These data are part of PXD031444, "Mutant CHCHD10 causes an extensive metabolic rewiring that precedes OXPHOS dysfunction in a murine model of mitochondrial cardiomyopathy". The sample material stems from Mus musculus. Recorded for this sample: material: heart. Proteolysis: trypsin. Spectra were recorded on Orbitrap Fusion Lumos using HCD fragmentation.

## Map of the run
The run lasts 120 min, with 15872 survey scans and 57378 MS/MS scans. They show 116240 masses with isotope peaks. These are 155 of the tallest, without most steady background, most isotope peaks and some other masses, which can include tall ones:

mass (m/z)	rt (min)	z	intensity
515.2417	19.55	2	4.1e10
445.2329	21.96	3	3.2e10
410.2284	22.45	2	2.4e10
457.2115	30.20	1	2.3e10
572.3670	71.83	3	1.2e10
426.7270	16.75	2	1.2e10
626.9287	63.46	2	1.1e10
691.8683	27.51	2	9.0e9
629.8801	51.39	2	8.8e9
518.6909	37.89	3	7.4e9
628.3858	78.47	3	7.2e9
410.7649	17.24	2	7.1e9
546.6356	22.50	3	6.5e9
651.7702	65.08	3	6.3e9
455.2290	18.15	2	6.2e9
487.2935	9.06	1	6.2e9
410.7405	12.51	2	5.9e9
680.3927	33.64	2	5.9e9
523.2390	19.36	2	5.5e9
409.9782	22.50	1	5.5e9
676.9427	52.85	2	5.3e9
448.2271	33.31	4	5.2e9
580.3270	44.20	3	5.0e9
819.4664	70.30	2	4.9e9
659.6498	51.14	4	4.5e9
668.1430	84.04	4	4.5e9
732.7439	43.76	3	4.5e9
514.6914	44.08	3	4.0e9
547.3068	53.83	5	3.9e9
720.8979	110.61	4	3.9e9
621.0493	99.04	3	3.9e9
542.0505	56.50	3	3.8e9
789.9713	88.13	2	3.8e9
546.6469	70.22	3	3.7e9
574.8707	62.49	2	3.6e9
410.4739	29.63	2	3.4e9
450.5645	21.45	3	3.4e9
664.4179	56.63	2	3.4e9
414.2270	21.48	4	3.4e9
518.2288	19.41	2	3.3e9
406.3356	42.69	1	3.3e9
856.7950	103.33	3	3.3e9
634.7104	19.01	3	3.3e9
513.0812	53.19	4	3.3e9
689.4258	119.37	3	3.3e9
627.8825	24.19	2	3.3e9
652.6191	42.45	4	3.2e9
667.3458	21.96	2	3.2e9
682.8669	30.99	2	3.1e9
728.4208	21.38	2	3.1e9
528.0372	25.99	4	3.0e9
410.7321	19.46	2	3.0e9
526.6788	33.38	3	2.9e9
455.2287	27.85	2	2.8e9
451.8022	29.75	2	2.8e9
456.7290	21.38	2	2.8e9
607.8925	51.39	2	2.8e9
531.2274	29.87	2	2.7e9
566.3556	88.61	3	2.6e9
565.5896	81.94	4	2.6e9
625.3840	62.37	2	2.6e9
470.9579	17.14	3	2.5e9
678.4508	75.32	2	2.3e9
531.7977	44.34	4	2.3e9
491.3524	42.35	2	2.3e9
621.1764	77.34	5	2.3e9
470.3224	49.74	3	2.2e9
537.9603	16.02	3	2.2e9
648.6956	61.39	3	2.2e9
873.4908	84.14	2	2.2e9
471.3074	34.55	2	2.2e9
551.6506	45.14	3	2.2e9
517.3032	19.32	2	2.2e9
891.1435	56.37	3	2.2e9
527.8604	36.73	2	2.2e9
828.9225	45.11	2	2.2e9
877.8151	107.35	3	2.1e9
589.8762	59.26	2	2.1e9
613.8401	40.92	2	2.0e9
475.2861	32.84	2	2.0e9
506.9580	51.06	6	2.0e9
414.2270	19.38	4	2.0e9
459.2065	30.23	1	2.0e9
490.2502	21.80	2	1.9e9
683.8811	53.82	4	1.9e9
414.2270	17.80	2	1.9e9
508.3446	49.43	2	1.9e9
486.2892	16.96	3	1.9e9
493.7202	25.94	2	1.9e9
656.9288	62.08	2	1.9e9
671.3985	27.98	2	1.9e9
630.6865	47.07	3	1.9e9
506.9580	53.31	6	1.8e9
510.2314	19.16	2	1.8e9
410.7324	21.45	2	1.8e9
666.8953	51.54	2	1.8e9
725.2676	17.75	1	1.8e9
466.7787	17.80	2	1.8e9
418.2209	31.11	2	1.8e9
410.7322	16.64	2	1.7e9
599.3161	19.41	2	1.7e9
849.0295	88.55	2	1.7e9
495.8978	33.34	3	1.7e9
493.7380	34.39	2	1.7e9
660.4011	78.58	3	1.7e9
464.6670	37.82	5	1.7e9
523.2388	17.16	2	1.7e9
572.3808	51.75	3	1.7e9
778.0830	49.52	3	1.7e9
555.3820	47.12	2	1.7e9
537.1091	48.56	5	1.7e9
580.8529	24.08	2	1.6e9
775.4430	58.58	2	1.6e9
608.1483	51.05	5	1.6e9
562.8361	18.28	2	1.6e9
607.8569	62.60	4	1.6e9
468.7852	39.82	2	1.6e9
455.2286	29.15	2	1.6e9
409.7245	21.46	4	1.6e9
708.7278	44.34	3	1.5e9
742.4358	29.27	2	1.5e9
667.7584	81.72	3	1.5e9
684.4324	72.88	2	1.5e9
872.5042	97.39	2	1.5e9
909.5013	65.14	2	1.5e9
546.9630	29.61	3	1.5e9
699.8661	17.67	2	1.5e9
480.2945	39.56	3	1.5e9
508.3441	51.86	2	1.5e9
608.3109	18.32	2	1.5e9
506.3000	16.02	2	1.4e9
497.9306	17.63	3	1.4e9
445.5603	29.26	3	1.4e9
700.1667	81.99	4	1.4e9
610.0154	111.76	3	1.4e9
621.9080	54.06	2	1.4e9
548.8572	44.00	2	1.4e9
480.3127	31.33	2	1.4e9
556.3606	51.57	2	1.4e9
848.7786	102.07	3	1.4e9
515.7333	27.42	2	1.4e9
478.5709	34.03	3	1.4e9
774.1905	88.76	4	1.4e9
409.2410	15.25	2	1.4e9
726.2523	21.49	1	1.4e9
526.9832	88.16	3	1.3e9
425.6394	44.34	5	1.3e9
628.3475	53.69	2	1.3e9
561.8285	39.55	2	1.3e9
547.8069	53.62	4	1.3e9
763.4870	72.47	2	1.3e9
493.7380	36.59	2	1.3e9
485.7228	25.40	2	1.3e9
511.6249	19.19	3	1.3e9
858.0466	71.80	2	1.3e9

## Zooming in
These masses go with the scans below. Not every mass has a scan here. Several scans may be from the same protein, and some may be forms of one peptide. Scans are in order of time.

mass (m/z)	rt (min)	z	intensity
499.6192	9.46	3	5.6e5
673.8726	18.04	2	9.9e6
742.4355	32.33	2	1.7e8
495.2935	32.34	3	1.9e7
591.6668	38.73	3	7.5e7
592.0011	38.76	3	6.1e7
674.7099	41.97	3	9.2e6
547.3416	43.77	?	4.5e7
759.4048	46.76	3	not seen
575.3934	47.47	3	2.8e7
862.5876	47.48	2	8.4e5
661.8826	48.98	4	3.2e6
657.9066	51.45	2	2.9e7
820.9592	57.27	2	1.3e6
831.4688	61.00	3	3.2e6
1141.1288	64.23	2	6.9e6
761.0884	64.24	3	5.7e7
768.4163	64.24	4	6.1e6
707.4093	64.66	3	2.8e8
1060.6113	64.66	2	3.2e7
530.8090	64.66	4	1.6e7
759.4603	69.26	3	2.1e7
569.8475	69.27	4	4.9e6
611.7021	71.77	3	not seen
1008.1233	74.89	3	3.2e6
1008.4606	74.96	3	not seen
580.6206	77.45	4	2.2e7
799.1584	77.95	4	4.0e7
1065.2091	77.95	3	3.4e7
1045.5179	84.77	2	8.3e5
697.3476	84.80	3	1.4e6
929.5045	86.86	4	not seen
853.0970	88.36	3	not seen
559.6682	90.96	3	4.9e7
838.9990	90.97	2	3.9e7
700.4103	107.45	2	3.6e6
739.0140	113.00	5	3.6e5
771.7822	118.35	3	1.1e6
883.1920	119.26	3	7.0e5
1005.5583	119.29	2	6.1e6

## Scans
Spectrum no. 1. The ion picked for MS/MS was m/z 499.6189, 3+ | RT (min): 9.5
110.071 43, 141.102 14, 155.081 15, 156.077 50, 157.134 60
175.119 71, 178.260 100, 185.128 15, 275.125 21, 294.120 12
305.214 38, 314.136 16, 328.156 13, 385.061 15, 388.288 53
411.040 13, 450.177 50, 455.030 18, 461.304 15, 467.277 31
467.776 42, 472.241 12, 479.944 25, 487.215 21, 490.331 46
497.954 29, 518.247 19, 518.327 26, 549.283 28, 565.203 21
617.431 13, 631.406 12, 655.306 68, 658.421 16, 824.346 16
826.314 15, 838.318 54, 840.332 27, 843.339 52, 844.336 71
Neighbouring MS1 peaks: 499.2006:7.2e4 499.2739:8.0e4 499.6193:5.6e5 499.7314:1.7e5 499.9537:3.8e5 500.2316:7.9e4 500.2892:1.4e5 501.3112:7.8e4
Sequence: unassigned

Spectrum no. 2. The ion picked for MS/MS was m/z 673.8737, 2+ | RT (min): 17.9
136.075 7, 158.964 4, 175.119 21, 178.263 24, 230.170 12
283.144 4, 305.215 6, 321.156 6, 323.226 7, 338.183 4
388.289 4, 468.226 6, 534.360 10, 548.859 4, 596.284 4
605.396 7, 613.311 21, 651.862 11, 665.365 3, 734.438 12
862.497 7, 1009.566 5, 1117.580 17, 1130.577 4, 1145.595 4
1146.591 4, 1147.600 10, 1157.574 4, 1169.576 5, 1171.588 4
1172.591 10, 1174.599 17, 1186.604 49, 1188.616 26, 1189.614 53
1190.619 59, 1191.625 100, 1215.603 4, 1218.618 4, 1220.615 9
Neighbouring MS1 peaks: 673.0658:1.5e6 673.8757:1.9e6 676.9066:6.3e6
Sequence: TK[+304.2071]AEQFYR (confidence 99%)
Peak identities: 613.311 (y4), 175.119 (y1), 734.438 (b4), 534.360 (b2), 136.075 (imm(Y)), 862.497 (b5), 605.396 (b3), 321.156 (y2-NH3), 468.226 (y3-NH3), 305.215 (tag ion), 1009.566 (b6), 338.183 (y2), 596.284 (y4-NH3), 665.365 (precursor-NH3^2+)

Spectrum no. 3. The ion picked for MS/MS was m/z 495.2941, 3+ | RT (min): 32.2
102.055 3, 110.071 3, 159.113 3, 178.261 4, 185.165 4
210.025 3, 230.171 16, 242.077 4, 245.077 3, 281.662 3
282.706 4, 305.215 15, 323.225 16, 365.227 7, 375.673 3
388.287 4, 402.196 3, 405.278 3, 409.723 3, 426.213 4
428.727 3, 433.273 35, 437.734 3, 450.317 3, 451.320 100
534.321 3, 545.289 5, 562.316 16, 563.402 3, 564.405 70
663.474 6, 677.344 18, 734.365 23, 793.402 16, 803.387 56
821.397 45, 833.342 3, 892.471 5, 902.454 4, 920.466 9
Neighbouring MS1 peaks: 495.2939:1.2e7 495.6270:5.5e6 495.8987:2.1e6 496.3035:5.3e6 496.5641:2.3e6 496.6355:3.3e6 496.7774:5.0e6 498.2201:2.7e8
Sequence: [+304.2071]-QEDGSVLK[+304.2071] (confidence 99%)
Peak identities: 451.320 (y1), 564.405 (y2), 803.387 (b5-H2O), 821.397 (b5), 433.273 (b1), 734.365 (b4), 677.344 (b3), 562.316 (b2), 793.402 (a5), 305.215 (tag ion), 920.466 (b6), 663.474 (y3), 892.471 (a6), 545.289 (b2-NH3), 902.454 (b6-H2O), 282.706 (y2^2+), 534.321 (a2), 405.278 (a1), 102.055 (imm(E)), 245.077 (internal ED)

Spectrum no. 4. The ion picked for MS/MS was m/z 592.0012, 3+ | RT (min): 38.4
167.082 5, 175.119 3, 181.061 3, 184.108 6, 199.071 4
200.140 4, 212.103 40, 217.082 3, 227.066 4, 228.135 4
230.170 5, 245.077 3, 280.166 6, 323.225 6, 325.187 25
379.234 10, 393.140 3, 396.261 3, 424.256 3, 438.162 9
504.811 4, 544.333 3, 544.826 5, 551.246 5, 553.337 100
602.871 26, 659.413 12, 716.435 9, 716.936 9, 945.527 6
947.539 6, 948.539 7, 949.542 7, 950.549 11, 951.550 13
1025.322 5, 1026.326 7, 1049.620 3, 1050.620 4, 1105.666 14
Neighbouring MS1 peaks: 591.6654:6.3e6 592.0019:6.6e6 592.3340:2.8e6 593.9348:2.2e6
Sequence: none found

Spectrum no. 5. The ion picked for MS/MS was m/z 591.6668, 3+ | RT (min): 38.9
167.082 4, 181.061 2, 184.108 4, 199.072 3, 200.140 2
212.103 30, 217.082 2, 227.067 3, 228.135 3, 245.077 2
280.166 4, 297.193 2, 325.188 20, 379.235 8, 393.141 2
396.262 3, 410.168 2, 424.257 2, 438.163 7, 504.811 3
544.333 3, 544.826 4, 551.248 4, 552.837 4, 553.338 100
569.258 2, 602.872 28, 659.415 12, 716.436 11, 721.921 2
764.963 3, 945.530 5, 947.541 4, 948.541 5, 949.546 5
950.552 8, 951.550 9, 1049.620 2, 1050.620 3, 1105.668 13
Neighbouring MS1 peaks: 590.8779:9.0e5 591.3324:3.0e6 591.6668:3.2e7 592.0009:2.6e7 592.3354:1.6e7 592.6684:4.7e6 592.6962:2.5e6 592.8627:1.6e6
Sequence: unassigned

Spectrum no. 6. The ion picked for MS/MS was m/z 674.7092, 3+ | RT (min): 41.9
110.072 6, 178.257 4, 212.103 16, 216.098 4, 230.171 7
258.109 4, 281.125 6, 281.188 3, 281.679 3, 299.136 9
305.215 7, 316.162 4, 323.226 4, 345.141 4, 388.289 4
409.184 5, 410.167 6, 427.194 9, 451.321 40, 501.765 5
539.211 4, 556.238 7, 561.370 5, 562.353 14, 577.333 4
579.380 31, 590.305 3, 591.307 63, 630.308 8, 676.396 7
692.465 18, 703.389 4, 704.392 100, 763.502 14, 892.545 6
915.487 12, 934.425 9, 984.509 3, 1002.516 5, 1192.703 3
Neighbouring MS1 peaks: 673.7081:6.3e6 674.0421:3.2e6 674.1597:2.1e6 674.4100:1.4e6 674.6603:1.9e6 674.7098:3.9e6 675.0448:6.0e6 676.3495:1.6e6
Sequence: [+304.2071]-GGGDLPNSQEALQK[+304.2071] (confidence 99%)
Peak identities: 704.392 (b5), 591.307 (b4), 451.321 (y1), 579.380 (y2), 692.465 (y3), 212.103 (internal PN), 763.502 (y4), 562.353 (y2-NH3), 915.487 (b7), 427.194 (internal PNSQ), 299.136 (internal PNS), 676.396 (a5), 305.215 (tag ion), 556.238 (internal PNSQE), 281.125 (internal PNS-H2O), 892.545 (y5), 1002.516 (b8), 561.370 (y2-H2O), 216.098 (internal SQ), 258.109 (internal QE), 345.141 (internal SQE), 281.679 (y2-NH3^2+), 984.509 (b8-H2O)

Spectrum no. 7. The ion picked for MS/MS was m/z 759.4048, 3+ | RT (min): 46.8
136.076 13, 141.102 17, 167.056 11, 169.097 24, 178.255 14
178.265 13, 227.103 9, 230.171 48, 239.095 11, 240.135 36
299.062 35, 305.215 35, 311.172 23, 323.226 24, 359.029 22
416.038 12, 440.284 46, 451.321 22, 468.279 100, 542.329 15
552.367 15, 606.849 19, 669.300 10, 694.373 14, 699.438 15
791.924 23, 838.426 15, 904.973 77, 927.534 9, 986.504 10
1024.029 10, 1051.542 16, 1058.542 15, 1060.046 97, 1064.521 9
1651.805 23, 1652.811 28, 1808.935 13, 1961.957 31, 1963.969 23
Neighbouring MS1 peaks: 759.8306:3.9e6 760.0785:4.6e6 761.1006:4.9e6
Sequence: [+304.2071]-YPEGSPEEREVFTK[+304.2071] (confidence 99%)
Peak identities: 468.279 (b1), 904.973 (y13^2+), 440.284 (a1), 305.215 (tag ion), 791.924 (y11^2+), 451.321 (y1), 606.849 (y7^2+), 838.426 (b5), 699.438 (y3), 552.367 (y2), 542.329 (y6^2+), 694.373 (b3), 136.076 (imm(Y)), 1808.935 (y13), 227.103 (internal PE), 1064.521 (b7)

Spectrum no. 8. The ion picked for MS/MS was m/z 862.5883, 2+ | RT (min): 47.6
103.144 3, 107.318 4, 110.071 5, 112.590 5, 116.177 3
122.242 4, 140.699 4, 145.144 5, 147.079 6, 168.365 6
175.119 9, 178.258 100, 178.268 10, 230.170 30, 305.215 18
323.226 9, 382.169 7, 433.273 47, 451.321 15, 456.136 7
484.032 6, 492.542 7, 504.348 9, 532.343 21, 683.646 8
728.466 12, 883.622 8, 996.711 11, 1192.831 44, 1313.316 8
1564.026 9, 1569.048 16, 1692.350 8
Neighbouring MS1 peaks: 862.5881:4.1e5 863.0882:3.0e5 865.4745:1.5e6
Sequence: [+304.2071]-QVPVLK[+304.2071]K[+304.2071] (confidence 99%)
Peak identities: 433.273 (b1), 1192.831 (y5), 532.343 (b2), 305.215 (tag ion), 451.321 (y1), 728.466 (b4), 996.711 (y3), 504.348 (a2), 883.622 (y2)

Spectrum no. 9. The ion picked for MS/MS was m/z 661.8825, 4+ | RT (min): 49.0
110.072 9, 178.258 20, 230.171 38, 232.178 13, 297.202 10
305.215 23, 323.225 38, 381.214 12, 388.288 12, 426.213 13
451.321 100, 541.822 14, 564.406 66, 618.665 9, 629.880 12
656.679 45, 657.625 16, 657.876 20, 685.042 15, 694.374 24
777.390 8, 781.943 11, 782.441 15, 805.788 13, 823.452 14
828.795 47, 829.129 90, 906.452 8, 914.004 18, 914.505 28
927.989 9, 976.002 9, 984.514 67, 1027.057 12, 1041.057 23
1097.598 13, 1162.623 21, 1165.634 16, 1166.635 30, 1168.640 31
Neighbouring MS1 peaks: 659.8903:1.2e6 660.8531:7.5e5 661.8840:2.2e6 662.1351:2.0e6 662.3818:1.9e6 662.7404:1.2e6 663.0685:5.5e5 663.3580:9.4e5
Sequence: [+304.2071]-SK[+304.2071]EEIRDEEENIIK[+304.2071] (confidence 90%)
Peak identities: 451.321 (y1), 984.514 (b11^2+), 564.406 (y2), 656.679 (b11^3+), 694.374 (b12^3+), 1041.057 (b12^2+), 305.215 (tag ion), 657.876 (precursor-NH3^4+ isotope), 657.625 (precursor-NH3^4+), 782.441 (y10^2+ isotope), 541.822 (b4^2+), 1097.598 (b13^2+), 781.943 (y10^2+), 618.665 (b10^3+), 976.002 (b11-NH3^2+)

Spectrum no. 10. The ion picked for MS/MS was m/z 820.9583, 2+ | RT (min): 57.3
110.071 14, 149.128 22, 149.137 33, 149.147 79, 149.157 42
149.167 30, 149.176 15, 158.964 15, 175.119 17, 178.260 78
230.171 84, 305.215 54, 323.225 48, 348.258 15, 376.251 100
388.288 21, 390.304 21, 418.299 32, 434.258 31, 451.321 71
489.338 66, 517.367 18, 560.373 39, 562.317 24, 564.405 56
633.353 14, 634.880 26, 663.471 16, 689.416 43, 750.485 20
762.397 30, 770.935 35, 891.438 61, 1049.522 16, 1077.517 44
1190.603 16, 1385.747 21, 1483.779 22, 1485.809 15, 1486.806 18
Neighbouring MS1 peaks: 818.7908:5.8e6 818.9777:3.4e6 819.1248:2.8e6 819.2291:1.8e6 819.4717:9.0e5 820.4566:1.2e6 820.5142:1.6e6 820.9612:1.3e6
Sequence: [+304.2071]-EQAEEWLK[+304.2071] (confidence 90%)
Peak identities: 451.321 (y1), 891.438 (b5), 564.405 (y2), 305.215 (tag ion), 1077.517 (b6), 434.258 (b1), 762.397 (b4), 562.317 (b2), 750.485 (y3), 1049.522 (a6), 1190.603 (b7), 633.353 (b3)

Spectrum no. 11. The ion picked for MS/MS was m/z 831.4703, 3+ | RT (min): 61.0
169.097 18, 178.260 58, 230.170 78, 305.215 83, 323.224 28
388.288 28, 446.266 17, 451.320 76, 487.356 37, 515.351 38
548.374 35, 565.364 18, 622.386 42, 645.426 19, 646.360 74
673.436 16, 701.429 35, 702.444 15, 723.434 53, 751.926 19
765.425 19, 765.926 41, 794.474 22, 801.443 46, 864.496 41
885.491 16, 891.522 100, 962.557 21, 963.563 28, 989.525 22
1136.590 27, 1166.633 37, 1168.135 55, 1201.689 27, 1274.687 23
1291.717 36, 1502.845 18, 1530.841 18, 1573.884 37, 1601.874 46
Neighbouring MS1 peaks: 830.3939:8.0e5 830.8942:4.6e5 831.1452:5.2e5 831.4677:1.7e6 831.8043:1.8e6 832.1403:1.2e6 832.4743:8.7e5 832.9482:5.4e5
Sequence: [+304.2071]-PIWYVGRDPAAAPATGNK[+304.2071] (confidence 99%)
Peak identities: 891.522 (y6), 305.215 (tag ion), 451.320 (y1), 646.360 (b8^2+), 723.434 (y4), 801.443 (b12^2+), 1601.874 (b12), 622.386 (y3), 864.496 (b4), 765.926 (b11^2+), 515.351 (b2), 1573.884 (a12), 487.356 (a2), 1291.717 (b8), 701.429 (b3), 963.563 (b5), 1201.689 (y10), 1274.687 (b8-NH3), 794.474 (y5), 989.525 (y16^2+), 962.557 (y7), 765.425 (y13^2+), 565.364 (y2), 1502.845 (a11), 1530.841 (b11), 169.097 (internal PA), 446.266 (y6^2+), 673.436 (a3), 885.491 (b14^2+)

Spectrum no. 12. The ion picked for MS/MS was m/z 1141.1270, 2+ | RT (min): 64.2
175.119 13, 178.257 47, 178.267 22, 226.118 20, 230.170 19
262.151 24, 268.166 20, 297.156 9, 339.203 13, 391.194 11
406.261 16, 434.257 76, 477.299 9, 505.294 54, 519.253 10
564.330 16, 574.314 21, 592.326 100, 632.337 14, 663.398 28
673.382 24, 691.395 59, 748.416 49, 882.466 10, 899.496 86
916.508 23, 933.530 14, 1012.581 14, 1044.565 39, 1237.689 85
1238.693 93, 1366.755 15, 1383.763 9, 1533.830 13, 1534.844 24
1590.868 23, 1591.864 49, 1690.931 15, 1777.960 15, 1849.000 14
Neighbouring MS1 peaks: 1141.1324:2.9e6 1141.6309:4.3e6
Sequence: [+304.2071]-EASVGPAQPQLPAVLQESR (confidence 99%)
Peak identities: 592.326 (b3), 1238.693 (y11 isotope), 899.496 (y8), 1237.689 (y11), 434.257 (b1), 691.395 (b4), 505.294 (b2), 748.416 (b5), 1044.565 (b8), 663.398 (a4), 673.382 (b4-H2O), 262.151 (y2), 916.508 (b7), 1590.868 (y15), 574.314 (b3-H2O), 268.166 (internal PAV), 226.118 (internal QP), 406.261 (a1), 564.330 (a3), 632.337 (y5), 1012.581 (y9), 175.119 (y1), 339.203 (internal PQL), 1533.830 (y14), 391.194 (y3), 519.253 (y4), 882.466 (y8-NH3), 297.156 (internal PAQ), 477.299 (a2)

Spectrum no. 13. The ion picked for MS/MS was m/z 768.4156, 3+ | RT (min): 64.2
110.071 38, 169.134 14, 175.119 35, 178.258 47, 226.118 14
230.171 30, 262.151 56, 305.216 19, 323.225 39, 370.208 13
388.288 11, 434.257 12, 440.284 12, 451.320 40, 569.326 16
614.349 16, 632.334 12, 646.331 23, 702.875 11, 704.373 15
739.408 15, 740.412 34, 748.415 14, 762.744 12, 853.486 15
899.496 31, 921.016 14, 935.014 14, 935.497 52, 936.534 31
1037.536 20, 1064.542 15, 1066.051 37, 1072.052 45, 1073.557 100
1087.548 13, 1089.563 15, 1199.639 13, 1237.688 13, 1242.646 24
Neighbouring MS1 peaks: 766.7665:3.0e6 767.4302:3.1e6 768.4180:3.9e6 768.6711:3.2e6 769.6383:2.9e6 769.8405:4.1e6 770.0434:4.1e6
Sequence: unassigned

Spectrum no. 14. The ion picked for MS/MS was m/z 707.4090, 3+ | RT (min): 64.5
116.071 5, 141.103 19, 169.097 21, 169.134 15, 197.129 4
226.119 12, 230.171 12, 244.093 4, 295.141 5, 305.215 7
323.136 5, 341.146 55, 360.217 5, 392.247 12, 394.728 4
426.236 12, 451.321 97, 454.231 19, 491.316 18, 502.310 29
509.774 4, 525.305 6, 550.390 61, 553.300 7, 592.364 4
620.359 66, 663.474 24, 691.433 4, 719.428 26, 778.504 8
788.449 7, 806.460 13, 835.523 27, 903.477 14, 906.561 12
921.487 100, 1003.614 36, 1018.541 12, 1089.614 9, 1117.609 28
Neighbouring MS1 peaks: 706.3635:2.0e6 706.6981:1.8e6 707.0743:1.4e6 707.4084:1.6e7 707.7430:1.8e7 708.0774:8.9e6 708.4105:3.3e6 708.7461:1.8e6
Sequence: [+304.2071]-SVEVSDPVPAGDLVK[+304.2071] (confidence 99%)
Peak identities: 921.487 (b6), 451.321 (y1), 620.359 (b3), 550.390 (y2), 341.146 (internal PAGD), 1003.614 (y7), 502.310 (y7^2+), 1117.609 (b8), 835.523 (y5), 719.428 (b4), 663.474 (y3), 169.097 (internal PA), 141.103 (internal PA-CO), 454.231 (internal PAGDL), 491.316 (b2), 169.134 (internal PV-CO), 903.477 (b6-H2O), 806.460 (b5), 226.119 (internal PAG), 906.561 (y6), 392.247 (b1), 1018.541 (b7), 1089.614 (a8), 778.504 (y4), 305.215 (tag ion), 788.449 (b5-H2O), 553.300 (internal PAGDLV), 592.364 (a3), 691.433 (a4), 197.129 (internal PV), 244.093 (internal AGD)

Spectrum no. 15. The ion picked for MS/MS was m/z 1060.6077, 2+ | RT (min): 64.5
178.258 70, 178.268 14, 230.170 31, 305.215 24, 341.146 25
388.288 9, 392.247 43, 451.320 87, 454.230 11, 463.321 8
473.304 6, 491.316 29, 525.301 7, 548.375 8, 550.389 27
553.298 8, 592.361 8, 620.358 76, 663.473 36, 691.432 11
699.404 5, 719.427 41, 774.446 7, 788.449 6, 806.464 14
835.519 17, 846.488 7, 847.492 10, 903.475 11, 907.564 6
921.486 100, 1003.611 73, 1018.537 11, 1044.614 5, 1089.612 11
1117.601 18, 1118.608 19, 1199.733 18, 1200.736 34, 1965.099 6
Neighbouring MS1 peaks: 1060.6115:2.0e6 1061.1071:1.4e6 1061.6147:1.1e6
Same neutral mass as scan 14, in a different charge state and at about the same time. Recurring here: scan 14's b6, b7, b8, y1, y2, y3, y5 and y7.
Sequence: [+304.2071]-SVEVSDPVPAGDLVK[+304.2071] (confidence 99%)
Peak identities: 921.486 (b6), 451.320 (y1), 620.358 (b3), 1003.611 (y7), 392.247 (b1), 719.427 (b4), 663.473 (y3), 491.316 (b2), 550.389 (y2), 341.146 (internal PAGD), 305.215 (tag ion), 1118.608 (b8 isotope), 1199.733 (y9), 1117.601 (b8), 835.519 (y5), 806.464 (b5), 903.475 (b6-H2O), 1089.612 (a8), 454.230 (internal PAGDL), 691.432 (a4), 1018.537 (b7), 592.361 (a3), 553.298 (internal PAGDLV), 463.321 (a2), 473.304 (b2-H2O), 788.449 (b5-H2O)

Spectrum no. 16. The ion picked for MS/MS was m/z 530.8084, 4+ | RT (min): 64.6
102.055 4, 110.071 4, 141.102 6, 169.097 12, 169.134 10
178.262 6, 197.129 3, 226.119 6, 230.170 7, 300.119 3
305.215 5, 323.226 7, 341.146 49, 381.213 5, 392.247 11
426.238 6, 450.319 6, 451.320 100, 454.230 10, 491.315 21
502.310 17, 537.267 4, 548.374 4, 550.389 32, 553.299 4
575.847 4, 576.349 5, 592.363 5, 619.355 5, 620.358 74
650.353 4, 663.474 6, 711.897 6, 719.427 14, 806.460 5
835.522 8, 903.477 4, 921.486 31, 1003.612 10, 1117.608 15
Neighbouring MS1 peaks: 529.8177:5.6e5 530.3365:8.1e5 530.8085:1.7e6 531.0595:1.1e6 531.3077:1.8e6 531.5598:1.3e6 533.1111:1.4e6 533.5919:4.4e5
The same neutral mass as scan 14, at another charge and at about the same time. The peaks in common include scan 14's b6, b8, y1, y2, y3, y5, y7 and y7^2+.
Sequence: [+304.2071]-SVEVSDPVPAGDLVK[+304.2071] (confidence 99%)
Peak identities: 451.320 (y1), 620.358 (b3), 341.146 (internal PAGD), 550.389 (y2), 921.486 (b6), 491.315 (b2), 502.310 (y7^2+), 1117.608 (b8), 719.427 (b4), 169.097 (internal PA), 392.247 (b1), 454.230 (internal PAGDL), 169.134 (internal PV-CO), 1003.612 (y7), 835.522 (y5), 663.474 (y3), 141.102 (internal PA-CO), 226.119 (internal PAG), 305.215 (tag ion), 806.460 (b5), 592.363 (a3), 553.299 (internal PAGDLV), 903.477 (b6-H2O), 537.267 (internal PVPAGD), 102.055 (imm(E)), 197.129 (internal PV), 300.119 (internal SDP)

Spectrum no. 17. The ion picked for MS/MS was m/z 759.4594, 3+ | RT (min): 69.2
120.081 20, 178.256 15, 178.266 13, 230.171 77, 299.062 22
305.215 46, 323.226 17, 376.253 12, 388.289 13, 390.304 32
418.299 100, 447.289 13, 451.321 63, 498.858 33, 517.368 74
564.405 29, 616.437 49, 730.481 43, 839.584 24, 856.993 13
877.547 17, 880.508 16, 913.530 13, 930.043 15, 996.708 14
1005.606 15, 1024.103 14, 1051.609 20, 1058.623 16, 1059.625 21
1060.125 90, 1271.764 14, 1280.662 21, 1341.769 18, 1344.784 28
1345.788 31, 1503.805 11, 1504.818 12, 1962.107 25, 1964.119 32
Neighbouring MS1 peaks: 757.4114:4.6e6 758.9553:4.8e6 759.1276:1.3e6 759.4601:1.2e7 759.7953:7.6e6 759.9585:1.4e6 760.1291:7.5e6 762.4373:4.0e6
Sequence: [+304.2071]-LVVNFQC[+57.0215]DK[+304.2071]LK[+304.2071] (confidence 99%)
Peak identities: 418.299 (b1), 517.368 (b2), 451.321 (y1), 616.437 (b3), 305.215 (tag ion), 730.481 (b4), 498.858 (y3^2+), 390.304 (a1), 564.405 (y2), 1280.662 (b8), 120.081 (imm(F)), 877.547 (b5), 880.508 (y9^2+), 930.043 (y10^2+), 1005.606 (b6), 996.708 (y3), 1271.764 (y5), 856.993 (b9^2+), 913.530 (b10^2+)

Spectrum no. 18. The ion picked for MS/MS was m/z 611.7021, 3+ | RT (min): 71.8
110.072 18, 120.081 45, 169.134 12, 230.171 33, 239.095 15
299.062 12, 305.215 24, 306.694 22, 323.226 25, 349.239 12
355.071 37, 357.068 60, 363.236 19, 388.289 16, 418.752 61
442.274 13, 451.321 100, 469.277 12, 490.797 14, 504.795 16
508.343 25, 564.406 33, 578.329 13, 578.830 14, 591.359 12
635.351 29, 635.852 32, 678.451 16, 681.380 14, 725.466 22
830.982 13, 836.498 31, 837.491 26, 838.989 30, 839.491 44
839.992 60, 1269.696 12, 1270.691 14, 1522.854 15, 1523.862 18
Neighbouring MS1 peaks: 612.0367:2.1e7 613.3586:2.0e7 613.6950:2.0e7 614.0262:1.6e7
Sequence: [+304.2071]-RFLDTAFNLK[+304.2071] (confidence 99%)
Peak identities: 451.321 (y1), 418.752 (b4^2+), 120.081 (imm(F)), 564.406 (y2), 635.852 (b8^2+ isotope), 836.498 (b4), 635.351 (b8^2+), 305.215 (tag ion), 678.451 (y3), 504.795 (b6^2+), 578.830 (b7^2+ isotope), 490.797 (y6-NH3^2+), 1270.691 (b8 isotope), 578.329 (b7^2+), 591.359 (b2-NH3), 1269.696 (b8), 469.277 (b5^2+)

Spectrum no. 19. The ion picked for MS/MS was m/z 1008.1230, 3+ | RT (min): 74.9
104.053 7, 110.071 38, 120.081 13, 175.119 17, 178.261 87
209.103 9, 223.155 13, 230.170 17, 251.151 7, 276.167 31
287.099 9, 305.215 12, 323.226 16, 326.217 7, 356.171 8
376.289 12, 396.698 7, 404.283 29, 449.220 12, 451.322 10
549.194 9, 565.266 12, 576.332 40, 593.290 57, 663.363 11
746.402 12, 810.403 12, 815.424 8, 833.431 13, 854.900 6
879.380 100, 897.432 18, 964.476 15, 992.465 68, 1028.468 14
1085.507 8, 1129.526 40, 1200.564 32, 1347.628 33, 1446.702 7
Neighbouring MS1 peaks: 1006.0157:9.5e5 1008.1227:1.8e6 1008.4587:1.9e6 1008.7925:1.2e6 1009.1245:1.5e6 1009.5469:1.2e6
Sequence: [+304.2071]-VGDSM[+15.9949]SMGNDFDVFAHIGNDTSETR (confidence 99%)
Peak identities: 879.380 (y8), 992.465 (y9), 593.290 (y5), 576.332 (b3), 1129.526 (y10), 110.071 (imm(H)), 1347.628 (y12), 1200.564 (y11), 276.167 (y2), 404.283 (b1), 897.432 (b6), 175.119 (y1), 964.476 (b7-CH4SO), 1028.468 (b7), 120.081 (imm(F)), 223.155 (internal HI-CO), 833.431 (b6-CH4SO), 810.403 (b5), 565.266 (y10^2+), 746.402 (b5-CH4SO), 305.215 (tag ion), 376.289 (a1), 663.363 (b4), 209.103 (internal AH), 287.099 (internal GND), 356.171 (internal FAH), 104.053 (imm(M)), 1446.702 (y13), 251.151 (internal HI), 854.900 (y15^2+)

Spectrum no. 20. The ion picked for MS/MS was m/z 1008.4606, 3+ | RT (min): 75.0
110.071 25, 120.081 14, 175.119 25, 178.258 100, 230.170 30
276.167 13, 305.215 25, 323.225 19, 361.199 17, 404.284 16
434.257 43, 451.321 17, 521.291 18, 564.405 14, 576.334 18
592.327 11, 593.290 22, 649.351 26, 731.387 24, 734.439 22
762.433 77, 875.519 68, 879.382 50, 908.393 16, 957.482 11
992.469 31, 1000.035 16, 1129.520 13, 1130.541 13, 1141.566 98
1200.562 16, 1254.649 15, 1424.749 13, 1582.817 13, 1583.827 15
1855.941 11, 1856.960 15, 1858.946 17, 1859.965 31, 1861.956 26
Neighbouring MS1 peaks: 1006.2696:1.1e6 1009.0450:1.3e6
Sequence: [+304.2071]-VGDSM[+15.9949]SMGNDFDVFAHIGNDTSETR via the M+1 peak (confidence 60%) or [+304.2071]-VGDSMSM[+15.9949]GNDFDVFAHIGNDTSETR via the M+1 peak (confidence 30%)
Peak identities (best match): 879.382 (y8), 992.469 (y9), 110.071 (imm(H)), 305.215 (tag ion), 175.119 (y1), 593.290 (y5), 576.334 (b3), 404.284 (b1), 1200.562 (y11), 120.081 (imm(F)), 276.167 (y2), 1129.520 (y10)

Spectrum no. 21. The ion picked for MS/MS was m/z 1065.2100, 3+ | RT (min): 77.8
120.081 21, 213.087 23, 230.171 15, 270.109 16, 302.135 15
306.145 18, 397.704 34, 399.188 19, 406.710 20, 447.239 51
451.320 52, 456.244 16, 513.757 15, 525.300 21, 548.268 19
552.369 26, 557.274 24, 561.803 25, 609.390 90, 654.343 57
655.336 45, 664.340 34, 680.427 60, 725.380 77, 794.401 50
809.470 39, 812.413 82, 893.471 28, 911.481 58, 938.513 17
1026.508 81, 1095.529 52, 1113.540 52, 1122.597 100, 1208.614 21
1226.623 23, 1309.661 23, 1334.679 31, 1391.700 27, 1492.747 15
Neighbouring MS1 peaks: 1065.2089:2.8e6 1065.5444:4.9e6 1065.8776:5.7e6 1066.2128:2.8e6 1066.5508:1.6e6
Sequence: [+304.2071]-GYEASVDSLTFGAVTGPDPSEEAGTK[+304.2071] (confidence 99%)
Peak identities: 1122.597 (y8), 609.390 (y3), 812.413 (b5), 1026.508 (b7), 725.380 (b4), 680.427 (y4), 911.481 (b6), 654.343 (b3), 451.320 (y1), 1113.540 (b8), 1095.529 (b8-H2O), 794.401 (b5-H2O), 809.470 (y5), 1334.679 (y10), 893.471 (b6-H2O), 1391.700 (y11), 552.369 (y2), 561.803 (y8^2+), 1226.623 (b9), 1309.661 (b10-H2O), 213.087 (internal PD), 1208.614 (b9-H2O), 120.081 (imm(F)), 525.300 (b2), 306.145 (internal TFG), 938.513 (y6), 270.109 (internal GPD), 1492.747 (y12), 302.135 (internal SVD)

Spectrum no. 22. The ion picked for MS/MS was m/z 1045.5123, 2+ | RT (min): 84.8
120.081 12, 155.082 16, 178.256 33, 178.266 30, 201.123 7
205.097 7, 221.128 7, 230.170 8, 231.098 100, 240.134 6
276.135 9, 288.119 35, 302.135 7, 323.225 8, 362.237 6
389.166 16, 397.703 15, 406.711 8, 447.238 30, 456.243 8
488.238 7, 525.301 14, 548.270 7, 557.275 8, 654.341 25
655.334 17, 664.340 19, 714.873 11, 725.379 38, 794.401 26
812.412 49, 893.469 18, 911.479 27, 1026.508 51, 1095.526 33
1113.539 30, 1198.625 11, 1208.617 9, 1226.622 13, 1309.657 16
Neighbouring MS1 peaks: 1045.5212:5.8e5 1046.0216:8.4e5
Against scan 21, the neutral mass is about 1103.60 Da lighter. The peaks in common include that scan's b2, b3, b4, b5, b6, b7, b8 and b9.
Sequence: [+304.2071]-GYEASVDSLTFGAVTGPD (confidence 90%)
Peak identities: 231.098 (y2), 1026.508 (b7), 812.412 (b5), 725.379 (b4), 288.119 (y3), 1095.526 (b8-H2O), 1113.539 (b8), 911.479 (b6), 794.401 (b5-H2O), 654.341 (b3), 893.469 (b6-H2O), 155.082 (internal GP), 1309.657 (b10-H2O), 389.166 (y4), 525.301 (b2), 1226.622 (b9), 120.081 (imm(F)), 1198.625 (a9), 1208.617 (b9-H2O), 276.135 (internal FGA), 205.097 (internal FG), 488.238 (y5), 201.123 (internal SL), 302.135 (internal SVD), 362.237 (b1)

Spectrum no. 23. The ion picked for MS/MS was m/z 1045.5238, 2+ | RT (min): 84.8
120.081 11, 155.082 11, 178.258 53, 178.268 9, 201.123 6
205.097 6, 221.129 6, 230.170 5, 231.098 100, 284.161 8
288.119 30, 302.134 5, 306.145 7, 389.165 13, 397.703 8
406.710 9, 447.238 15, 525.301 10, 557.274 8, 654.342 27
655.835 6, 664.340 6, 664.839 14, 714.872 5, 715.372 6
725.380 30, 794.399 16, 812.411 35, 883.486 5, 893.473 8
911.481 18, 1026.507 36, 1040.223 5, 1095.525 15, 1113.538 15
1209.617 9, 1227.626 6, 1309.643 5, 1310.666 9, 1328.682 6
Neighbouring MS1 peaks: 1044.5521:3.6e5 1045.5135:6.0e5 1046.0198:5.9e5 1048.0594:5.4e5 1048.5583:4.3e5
Same precursor as scan 22 and at about the same time. Shared peaks include that scan's b4, b5, b6, b7, b8, y2, y3 and y4.
Sequence: [+304.2071]-GYEASVDSLTFGAVTGPD (confidence 99%)
Peak identities: 231.098 (y2), 1026.507 (b7), 812.411 (b5), 725.380 (b4), 288.119 (y3), 654.342 (b3), 911.481 (b6), 794.399 (b5-H2O), 1113.538 (b8), 1095.525 (b8-H2O), 389.165 (y4), 155.082 (internal GP), 120.081 (imm(F)), 525.301 (b2), 893.473 (b6-H2O), 306.145 (internal TFG), 201.123 (internal SL), 205.097 (internal FG), 302.134 (internal SVD), 883.486 (a6)

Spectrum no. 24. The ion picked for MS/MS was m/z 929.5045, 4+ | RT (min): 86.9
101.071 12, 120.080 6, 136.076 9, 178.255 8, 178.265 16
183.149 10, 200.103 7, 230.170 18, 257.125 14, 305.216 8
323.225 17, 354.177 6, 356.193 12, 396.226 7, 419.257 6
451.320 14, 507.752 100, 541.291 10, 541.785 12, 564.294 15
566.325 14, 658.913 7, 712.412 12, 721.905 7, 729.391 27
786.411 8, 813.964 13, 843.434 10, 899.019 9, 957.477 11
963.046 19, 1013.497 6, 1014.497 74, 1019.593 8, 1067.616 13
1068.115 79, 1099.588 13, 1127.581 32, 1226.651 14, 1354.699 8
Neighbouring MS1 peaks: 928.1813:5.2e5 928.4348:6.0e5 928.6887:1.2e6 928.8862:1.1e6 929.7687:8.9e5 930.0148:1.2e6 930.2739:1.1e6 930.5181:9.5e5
Sequence: unknown

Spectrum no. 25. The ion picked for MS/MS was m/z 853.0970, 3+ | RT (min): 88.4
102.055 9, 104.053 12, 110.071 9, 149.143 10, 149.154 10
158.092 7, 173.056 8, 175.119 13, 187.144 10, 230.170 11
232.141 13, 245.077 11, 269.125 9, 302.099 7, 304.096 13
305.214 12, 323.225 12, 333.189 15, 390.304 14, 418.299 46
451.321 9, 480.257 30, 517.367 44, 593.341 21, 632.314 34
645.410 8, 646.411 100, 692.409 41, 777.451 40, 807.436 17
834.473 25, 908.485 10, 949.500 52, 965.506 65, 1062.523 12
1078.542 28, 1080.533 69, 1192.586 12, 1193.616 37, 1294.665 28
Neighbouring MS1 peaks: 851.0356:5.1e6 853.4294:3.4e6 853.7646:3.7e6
Sequence: [+304.2071]-IVEMGDENATLDGTDVLFTGR (confidence 99%)
Peak identities: 646.411 (b3), 1080.533 (y10), 965.506 (y9), 949.500 (b6), 418.299 (b1), 517.367 (b2), 692.409 (y6), 777.451 (b4), 1193.616 (y11), 480.257 (y4), 1294.665 (y12), 1078.542 (b7), 834.473 (b5), 593.341 (y5), 807.436 (y7), 333.189 (y3), 390.304 (a1), 175.119 (y1), 232.141 (y2), 304.096 (internal MGD), 1062.523 (y10-H2O), 1192.586 (b8), 305.214 (tag ion), 104.053 (imm(M)), 245.077 (internal DE), 908.485 (y8), 102.055 (imm(E)), 173.056 (internal GD), 302.099 (internal GDE), 158.092 (y1-NH3)

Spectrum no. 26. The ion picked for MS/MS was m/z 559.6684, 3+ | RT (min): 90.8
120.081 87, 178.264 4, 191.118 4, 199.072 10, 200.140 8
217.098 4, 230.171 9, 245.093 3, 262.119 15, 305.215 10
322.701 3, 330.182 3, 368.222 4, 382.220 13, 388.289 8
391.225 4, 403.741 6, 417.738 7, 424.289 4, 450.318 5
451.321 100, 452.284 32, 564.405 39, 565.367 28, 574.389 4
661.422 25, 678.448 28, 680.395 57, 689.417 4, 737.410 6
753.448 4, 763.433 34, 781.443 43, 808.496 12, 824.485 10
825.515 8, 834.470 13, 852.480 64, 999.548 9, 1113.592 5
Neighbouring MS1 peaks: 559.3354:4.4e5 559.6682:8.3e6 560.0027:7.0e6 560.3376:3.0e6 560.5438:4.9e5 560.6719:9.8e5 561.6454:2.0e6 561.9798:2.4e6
Relative to scan 18, the neutral mass is about 156.10 Da lighter. Recurring here: scan 18's y1, y2 and y3. Shifted by that mass: scan 18's b4 to 680.395 (b3 here), b8 to 1113.592 (b7 here).
Sequence: [+304.2071]-FLDTAFNLK[+304.2071] (confidence 99%)
Peak identities: 451.321 (y1), 120.081 (imm(F)), 852.480 (b5), 680.395 (b3), 781.443 (b4), 564.405 (y2), 763.433 (b4-H2O), 452.284 (b1), 678.448 (y3), 565.367 (b2), 661.422 (y3-NH3), 262.119 (internal FN), 834.470 (b5-H2O), 808.496 (y4-NH3), 305.215 (tag ion), 824.485 (a5), 999.548 (b6), 825.515 (y4), 1113.592 (b7), 424.289 (a1), 753.448 (a4)

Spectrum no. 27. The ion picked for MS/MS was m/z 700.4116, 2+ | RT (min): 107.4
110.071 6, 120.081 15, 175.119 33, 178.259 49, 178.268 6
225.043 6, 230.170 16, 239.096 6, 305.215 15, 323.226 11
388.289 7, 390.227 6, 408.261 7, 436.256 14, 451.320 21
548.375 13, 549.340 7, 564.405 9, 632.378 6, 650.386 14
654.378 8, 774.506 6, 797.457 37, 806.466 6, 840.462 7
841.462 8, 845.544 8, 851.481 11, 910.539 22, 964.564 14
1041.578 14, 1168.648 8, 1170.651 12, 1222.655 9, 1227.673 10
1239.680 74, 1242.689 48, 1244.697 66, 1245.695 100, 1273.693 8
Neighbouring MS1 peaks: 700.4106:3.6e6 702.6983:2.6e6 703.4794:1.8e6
Sequence: [+304.2071]-MLTFIMLAR (confidence 99%)
Peak identities: 797.457 (b4), 175.119 (y1), 910.539 (b5), 120.081 (imm(F)), 305.215 (tag ion), 650.386 (b3), 964.564 (y8), 1041.578 (b6), 436.256 (b1), 851.481 (y7), 408.261 (a1), 549.340 (b2), 632.378 (b3-H2O)

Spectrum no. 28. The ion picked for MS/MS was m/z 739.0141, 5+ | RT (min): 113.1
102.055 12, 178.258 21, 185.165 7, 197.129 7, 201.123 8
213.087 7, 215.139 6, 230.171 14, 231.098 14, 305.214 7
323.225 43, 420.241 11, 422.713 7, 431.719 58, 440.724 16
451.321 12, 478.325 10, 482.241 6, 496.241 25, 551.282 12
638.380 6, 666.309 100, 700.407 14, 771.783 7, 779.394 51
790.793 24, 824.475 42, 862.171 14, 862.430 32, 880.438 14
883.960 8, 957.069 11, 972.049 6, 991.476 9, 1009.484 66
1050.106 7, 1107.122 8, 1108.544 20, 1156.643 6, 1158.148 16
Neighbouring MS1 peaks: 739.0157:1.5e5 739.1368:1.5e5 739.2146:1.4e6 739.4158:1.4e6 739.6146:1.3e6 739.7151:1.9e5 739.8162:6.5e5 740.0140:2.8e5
Sequence: not identified

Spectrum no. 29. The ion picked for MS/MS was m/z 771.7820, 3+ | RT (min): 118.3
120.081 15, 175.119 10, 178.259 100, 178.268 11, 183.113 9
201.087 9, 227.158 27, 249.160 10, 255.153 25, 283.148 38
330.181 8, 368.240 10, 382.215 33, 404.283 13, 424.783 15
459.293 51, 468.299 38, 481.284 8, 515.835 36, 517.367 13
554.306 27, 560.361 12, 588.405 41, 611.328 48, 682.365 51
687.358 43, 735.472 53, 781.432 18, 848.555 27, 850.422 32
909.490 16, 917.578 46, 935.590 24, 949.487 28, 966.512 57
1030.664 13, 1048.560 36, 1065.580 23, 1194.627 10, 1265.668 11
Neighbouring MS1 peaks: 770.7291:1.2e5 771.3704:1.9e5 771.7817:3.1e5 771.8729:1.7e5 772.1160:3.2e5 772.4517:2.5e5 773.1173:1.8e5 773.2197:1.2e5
Sequence: [+304.2071]-VLAFLSLAEVGQVAGPGPQR (confidence 99%)
Peak identities: 966.512 (y10), 735.472 (b4), 682.365 (y7), 611.328 (y6), 917.578 (b6-H2O), 588.405 (b3), 1048.560 (y11-NH3), 949.487 (y10-NH3), 848.555 (b5), 554.306 (y5), 935.590 (b6), 1065.580 (y11), 781.432 (y8), 909.490 (y9), 120.081 (imm(F)), 517.367 (b2), 1030.664 (b7-H2O), 404.283 (b1), 1265.668 (y13), 1194.627 (y12), 175.119 (y1), 201.087 (internal AE)

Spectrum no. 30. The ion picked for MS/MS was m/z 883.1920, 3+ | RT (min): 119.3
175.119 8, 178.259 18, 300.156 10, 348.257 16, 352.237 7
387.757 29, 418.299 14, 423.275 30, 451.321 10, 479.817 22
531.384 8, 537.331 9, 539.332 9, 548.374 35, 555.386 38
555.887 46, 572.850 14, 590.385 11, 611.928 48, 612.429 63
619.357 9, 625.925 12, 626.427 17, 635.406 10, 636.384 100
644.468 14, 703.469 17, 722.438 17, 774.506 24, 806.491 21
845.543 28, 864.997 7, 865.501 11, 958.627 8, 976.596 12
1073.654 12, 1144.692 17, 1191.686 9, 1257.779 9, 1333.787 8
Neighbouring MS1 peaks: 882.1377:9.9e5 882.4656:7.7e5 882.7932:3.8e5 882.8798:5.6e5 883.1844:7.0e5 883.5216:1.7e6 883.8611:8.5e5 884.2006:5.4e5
Sequence: [+304.2071]-LATLAALDALAQSQGLGLPPPAVR (confidence 99%)
Peak identities: 636.384 (y6), 845.543 (b6), 774.506 (b5), 806.491 (y8), 703.469 (b4), 1144.692 (b9), 418.299 (b1), 1073.654 (b8), 976.596 (y10), 590.385 (b3), 300.156 (internal ALD), 539.332 (y5), 1257.779 (b10), 1191.686 (y12), 619.357 (y6-NH3), 175.119 (y1), 958.627 (b7)

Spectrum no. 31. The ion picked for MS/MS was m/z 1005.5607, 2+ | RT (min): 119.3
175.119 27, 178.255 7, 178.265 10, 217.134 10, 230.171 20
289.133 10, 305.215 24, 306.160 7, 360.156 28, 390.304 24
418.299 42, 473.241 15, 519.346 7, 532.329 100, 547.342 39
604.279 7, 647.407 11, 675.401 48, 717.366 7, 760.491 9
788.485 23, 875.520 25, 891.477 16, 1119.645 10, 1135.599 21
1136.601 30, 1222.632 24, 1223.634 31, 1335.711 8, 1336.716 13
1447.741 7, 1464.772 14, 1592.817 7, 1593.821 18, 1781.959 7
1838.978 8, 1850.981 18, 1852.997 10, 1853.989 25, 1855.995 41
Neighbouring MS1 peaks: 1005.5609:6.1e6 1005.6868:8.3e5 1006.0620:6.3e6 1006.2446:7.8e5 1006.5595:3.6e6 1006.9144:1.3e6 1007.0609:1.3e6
Sequence: [+304.2071]-LEQISPFPFDLIMR (confidence 99%)
Peak identities: 532.329 (y4), 675.401 (b3), 418.299 (b1), 547.342 (b2), 1223.634 (y10 isotope), 1136.601 (y9 isotope), 360.156 (internal PFD), 175.119 (y1), 875.520 (b5), 390.304 (a1), 1222.632 (y10), 305.215 (tag ion), 788.485 (b4), 1135.599 (y9), 891.477 (y7), 473.241 (internal PFDL), 647.407 (a3), 289.133 (y2-NH3), 1119.645 (b7), 760.491 (a4), 1335.711 (y11), 306.160 (y2), 1592.817 (y13), 604.279 (internal PFPFD), 519.346 (a2), 717.366 (internal PFPFDL)

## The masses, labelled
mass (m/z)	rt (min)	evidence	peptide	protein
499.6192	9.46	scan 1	unassigned	-
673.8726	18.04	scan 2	TK[+304.2071]AEQFYR	Ogdhl
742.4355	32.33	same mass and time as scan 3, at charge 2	[+304.2071]-QEDGSVLK[+304.2071]	Tgm2
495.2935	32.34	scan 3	[+304.2071]-QEDGSVLK[+304.2071]	Tgm2
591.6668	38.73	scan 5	unassigned	-
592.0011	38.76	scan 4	unassigned	-
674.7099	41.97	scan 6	[+304.2071]-GGGDLPNSQEALQK[+304.2071]	Ddah2
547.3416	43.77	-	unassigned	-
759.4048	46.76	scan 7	[+304.2071]-YPEGSPEEREVFTK[+304.2071]	Tgm2
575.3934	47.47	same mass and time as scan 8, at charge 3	[+304.2071]-QVPVLK[+304.2071]K[+304.2071]	Ogdhl
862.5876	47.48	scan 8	[+304.2071]-QVPVLK[+304.2071]K[+304.2071]	Ogdhl
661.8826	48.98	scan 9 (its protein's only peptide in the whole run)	[+304.2071]-SK[+304.2071]EEIRDEEENIIK[+304.2071]	Dnajc25 (rests on one peptide)
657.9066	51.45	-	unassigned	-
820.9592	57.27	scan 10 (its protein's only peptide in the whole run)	[+304.2071]-EQAEEWLK[+304.2071]	Afap1l1 (rests on one peptide)
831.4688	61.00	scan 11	[+304.2071]-PIWYVGRDPAAAPATGNK[+304.2071]	Ogdhl
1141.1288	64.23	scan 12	[+304.2071]-EASVGPAQPQLPAVLQESR	Ogdhl
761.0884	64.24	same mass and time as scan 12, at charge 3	[+304.2071]-EASVGPAQPQLPAVLQESR	Ogdhl
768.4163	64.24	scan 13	unassigned	-
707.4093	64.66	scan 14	[+304.2071]-SVEVSDPVPAGDLVK[+304.2071]	Tgm2
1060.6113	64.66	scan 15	[+304.2071]-SVEVSDPVPAGDLVK[+304.2071]	Tgm2
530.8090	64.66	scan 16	[+304.2071]-SVEVSDPVPAGDLVK[+304.2071]	Tgm2
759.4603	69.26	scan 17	[+304.2071]-LVVNFQC[+57.0215]DK[+304.2071]LK[+304.2071]	Tgm2
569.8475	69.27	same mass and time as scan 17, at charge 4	[+304.2071]-LVVNFQC[+57.0215]DK[+304.2071]LK[+304.2071]	Tgm2
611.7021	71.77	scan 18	[+304.2071]-RFLDTAFNLK[+304.2071]	Ogdhl
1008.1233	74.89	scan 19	[+304.2071]-VGDSM[+15.9949]SMGNDFDVFAHIGNDTSETR	Tgm2
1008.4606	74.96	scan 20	[+304.2071]-VGDSM[+15.9949]SMGNDFDVFAHIGNDTSETR via the M+1 peak (site uncertain)	Tgm2
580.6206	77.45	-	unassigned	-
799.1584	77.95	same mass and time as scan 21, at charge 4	[+304.2071]-GYEASVDSLTFGAVTGPDPSEEAGTK[+304.2071]	Tgm2
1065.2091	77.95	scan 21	[+304.2071]-GYEASVDSLTFGAVTGPDPSEEAGTK[+304.2071]	Tgm2
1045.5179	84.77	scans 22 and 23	[+304.2071]-GYEASVDSLTFGAVTGPD	Tgm2
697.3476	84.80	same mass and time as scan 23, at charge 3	[+304.2071]-GYEASVDSLTFGAVTGPD	Tgm2
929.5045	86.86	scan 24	unassigned	-
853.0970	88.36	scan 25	[+304.2071]-IVEMGDENATLDGTDVLFTGR	Ddah2
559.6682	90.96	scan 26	[+304.2071]-FLDTAFNLK[+304.2071]	Ogdhl
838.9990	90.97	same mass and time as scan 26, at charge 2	[+304.2071]-FLDTAFNLK[+304.2071]	Ogdhl
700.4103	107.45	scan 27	[+304.2071]-MLTFIMLAR	Cand2
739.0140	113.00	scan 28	unassigned	-
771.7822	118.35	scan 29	[+304.2071]-VLAFLSLAEVGQVAGPGPQR	Cand2
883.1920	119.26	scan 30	[+304.2071]-LATLAALDALAQSQGLGLPPPAVR	Cand2
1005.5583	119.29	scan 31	[+304.2071]-LEQISPFPFDLIMR	Ogdhl

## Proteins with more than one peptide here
- Scans 2, 8, 11, 12, 18, 26 and 31: 7 peptides of 2-oxoglutarate dehydrogenase-like, mitochondrial (Ogdhl, E9Q7L0). These scans cover residues 80-98, 394-401, 539-545, 935-948, 987-1004 and 1013-1022 of its 1029 residues.
- Scans 3, 7, 14, 15, 16, 17, 19, 20, 21, 22 and 23: 7 peptides of Protein-glutamine gamma-glutamyltransferase 2 (Tgm2, P21981). These scans cover residues 49-74, 407-414, 445-458, 479-503, 634-648 and 663-673 of its 686 residues.
- Scans 6 and 25: 2 peptides of Putative hydrolase DDAH2 (Ddah2, Q99LD8). These scans cover residues 114-134 and 238-251 of its 285 residues.
- Scans 27, 29 and 30: 3 peptides of Cullin-associated NEDD8-dissociated protein 2 (Cand2, Q6ZQ73). These scans cover residues 669-692, 840-859 and 1125-1133 of its 1235 residues.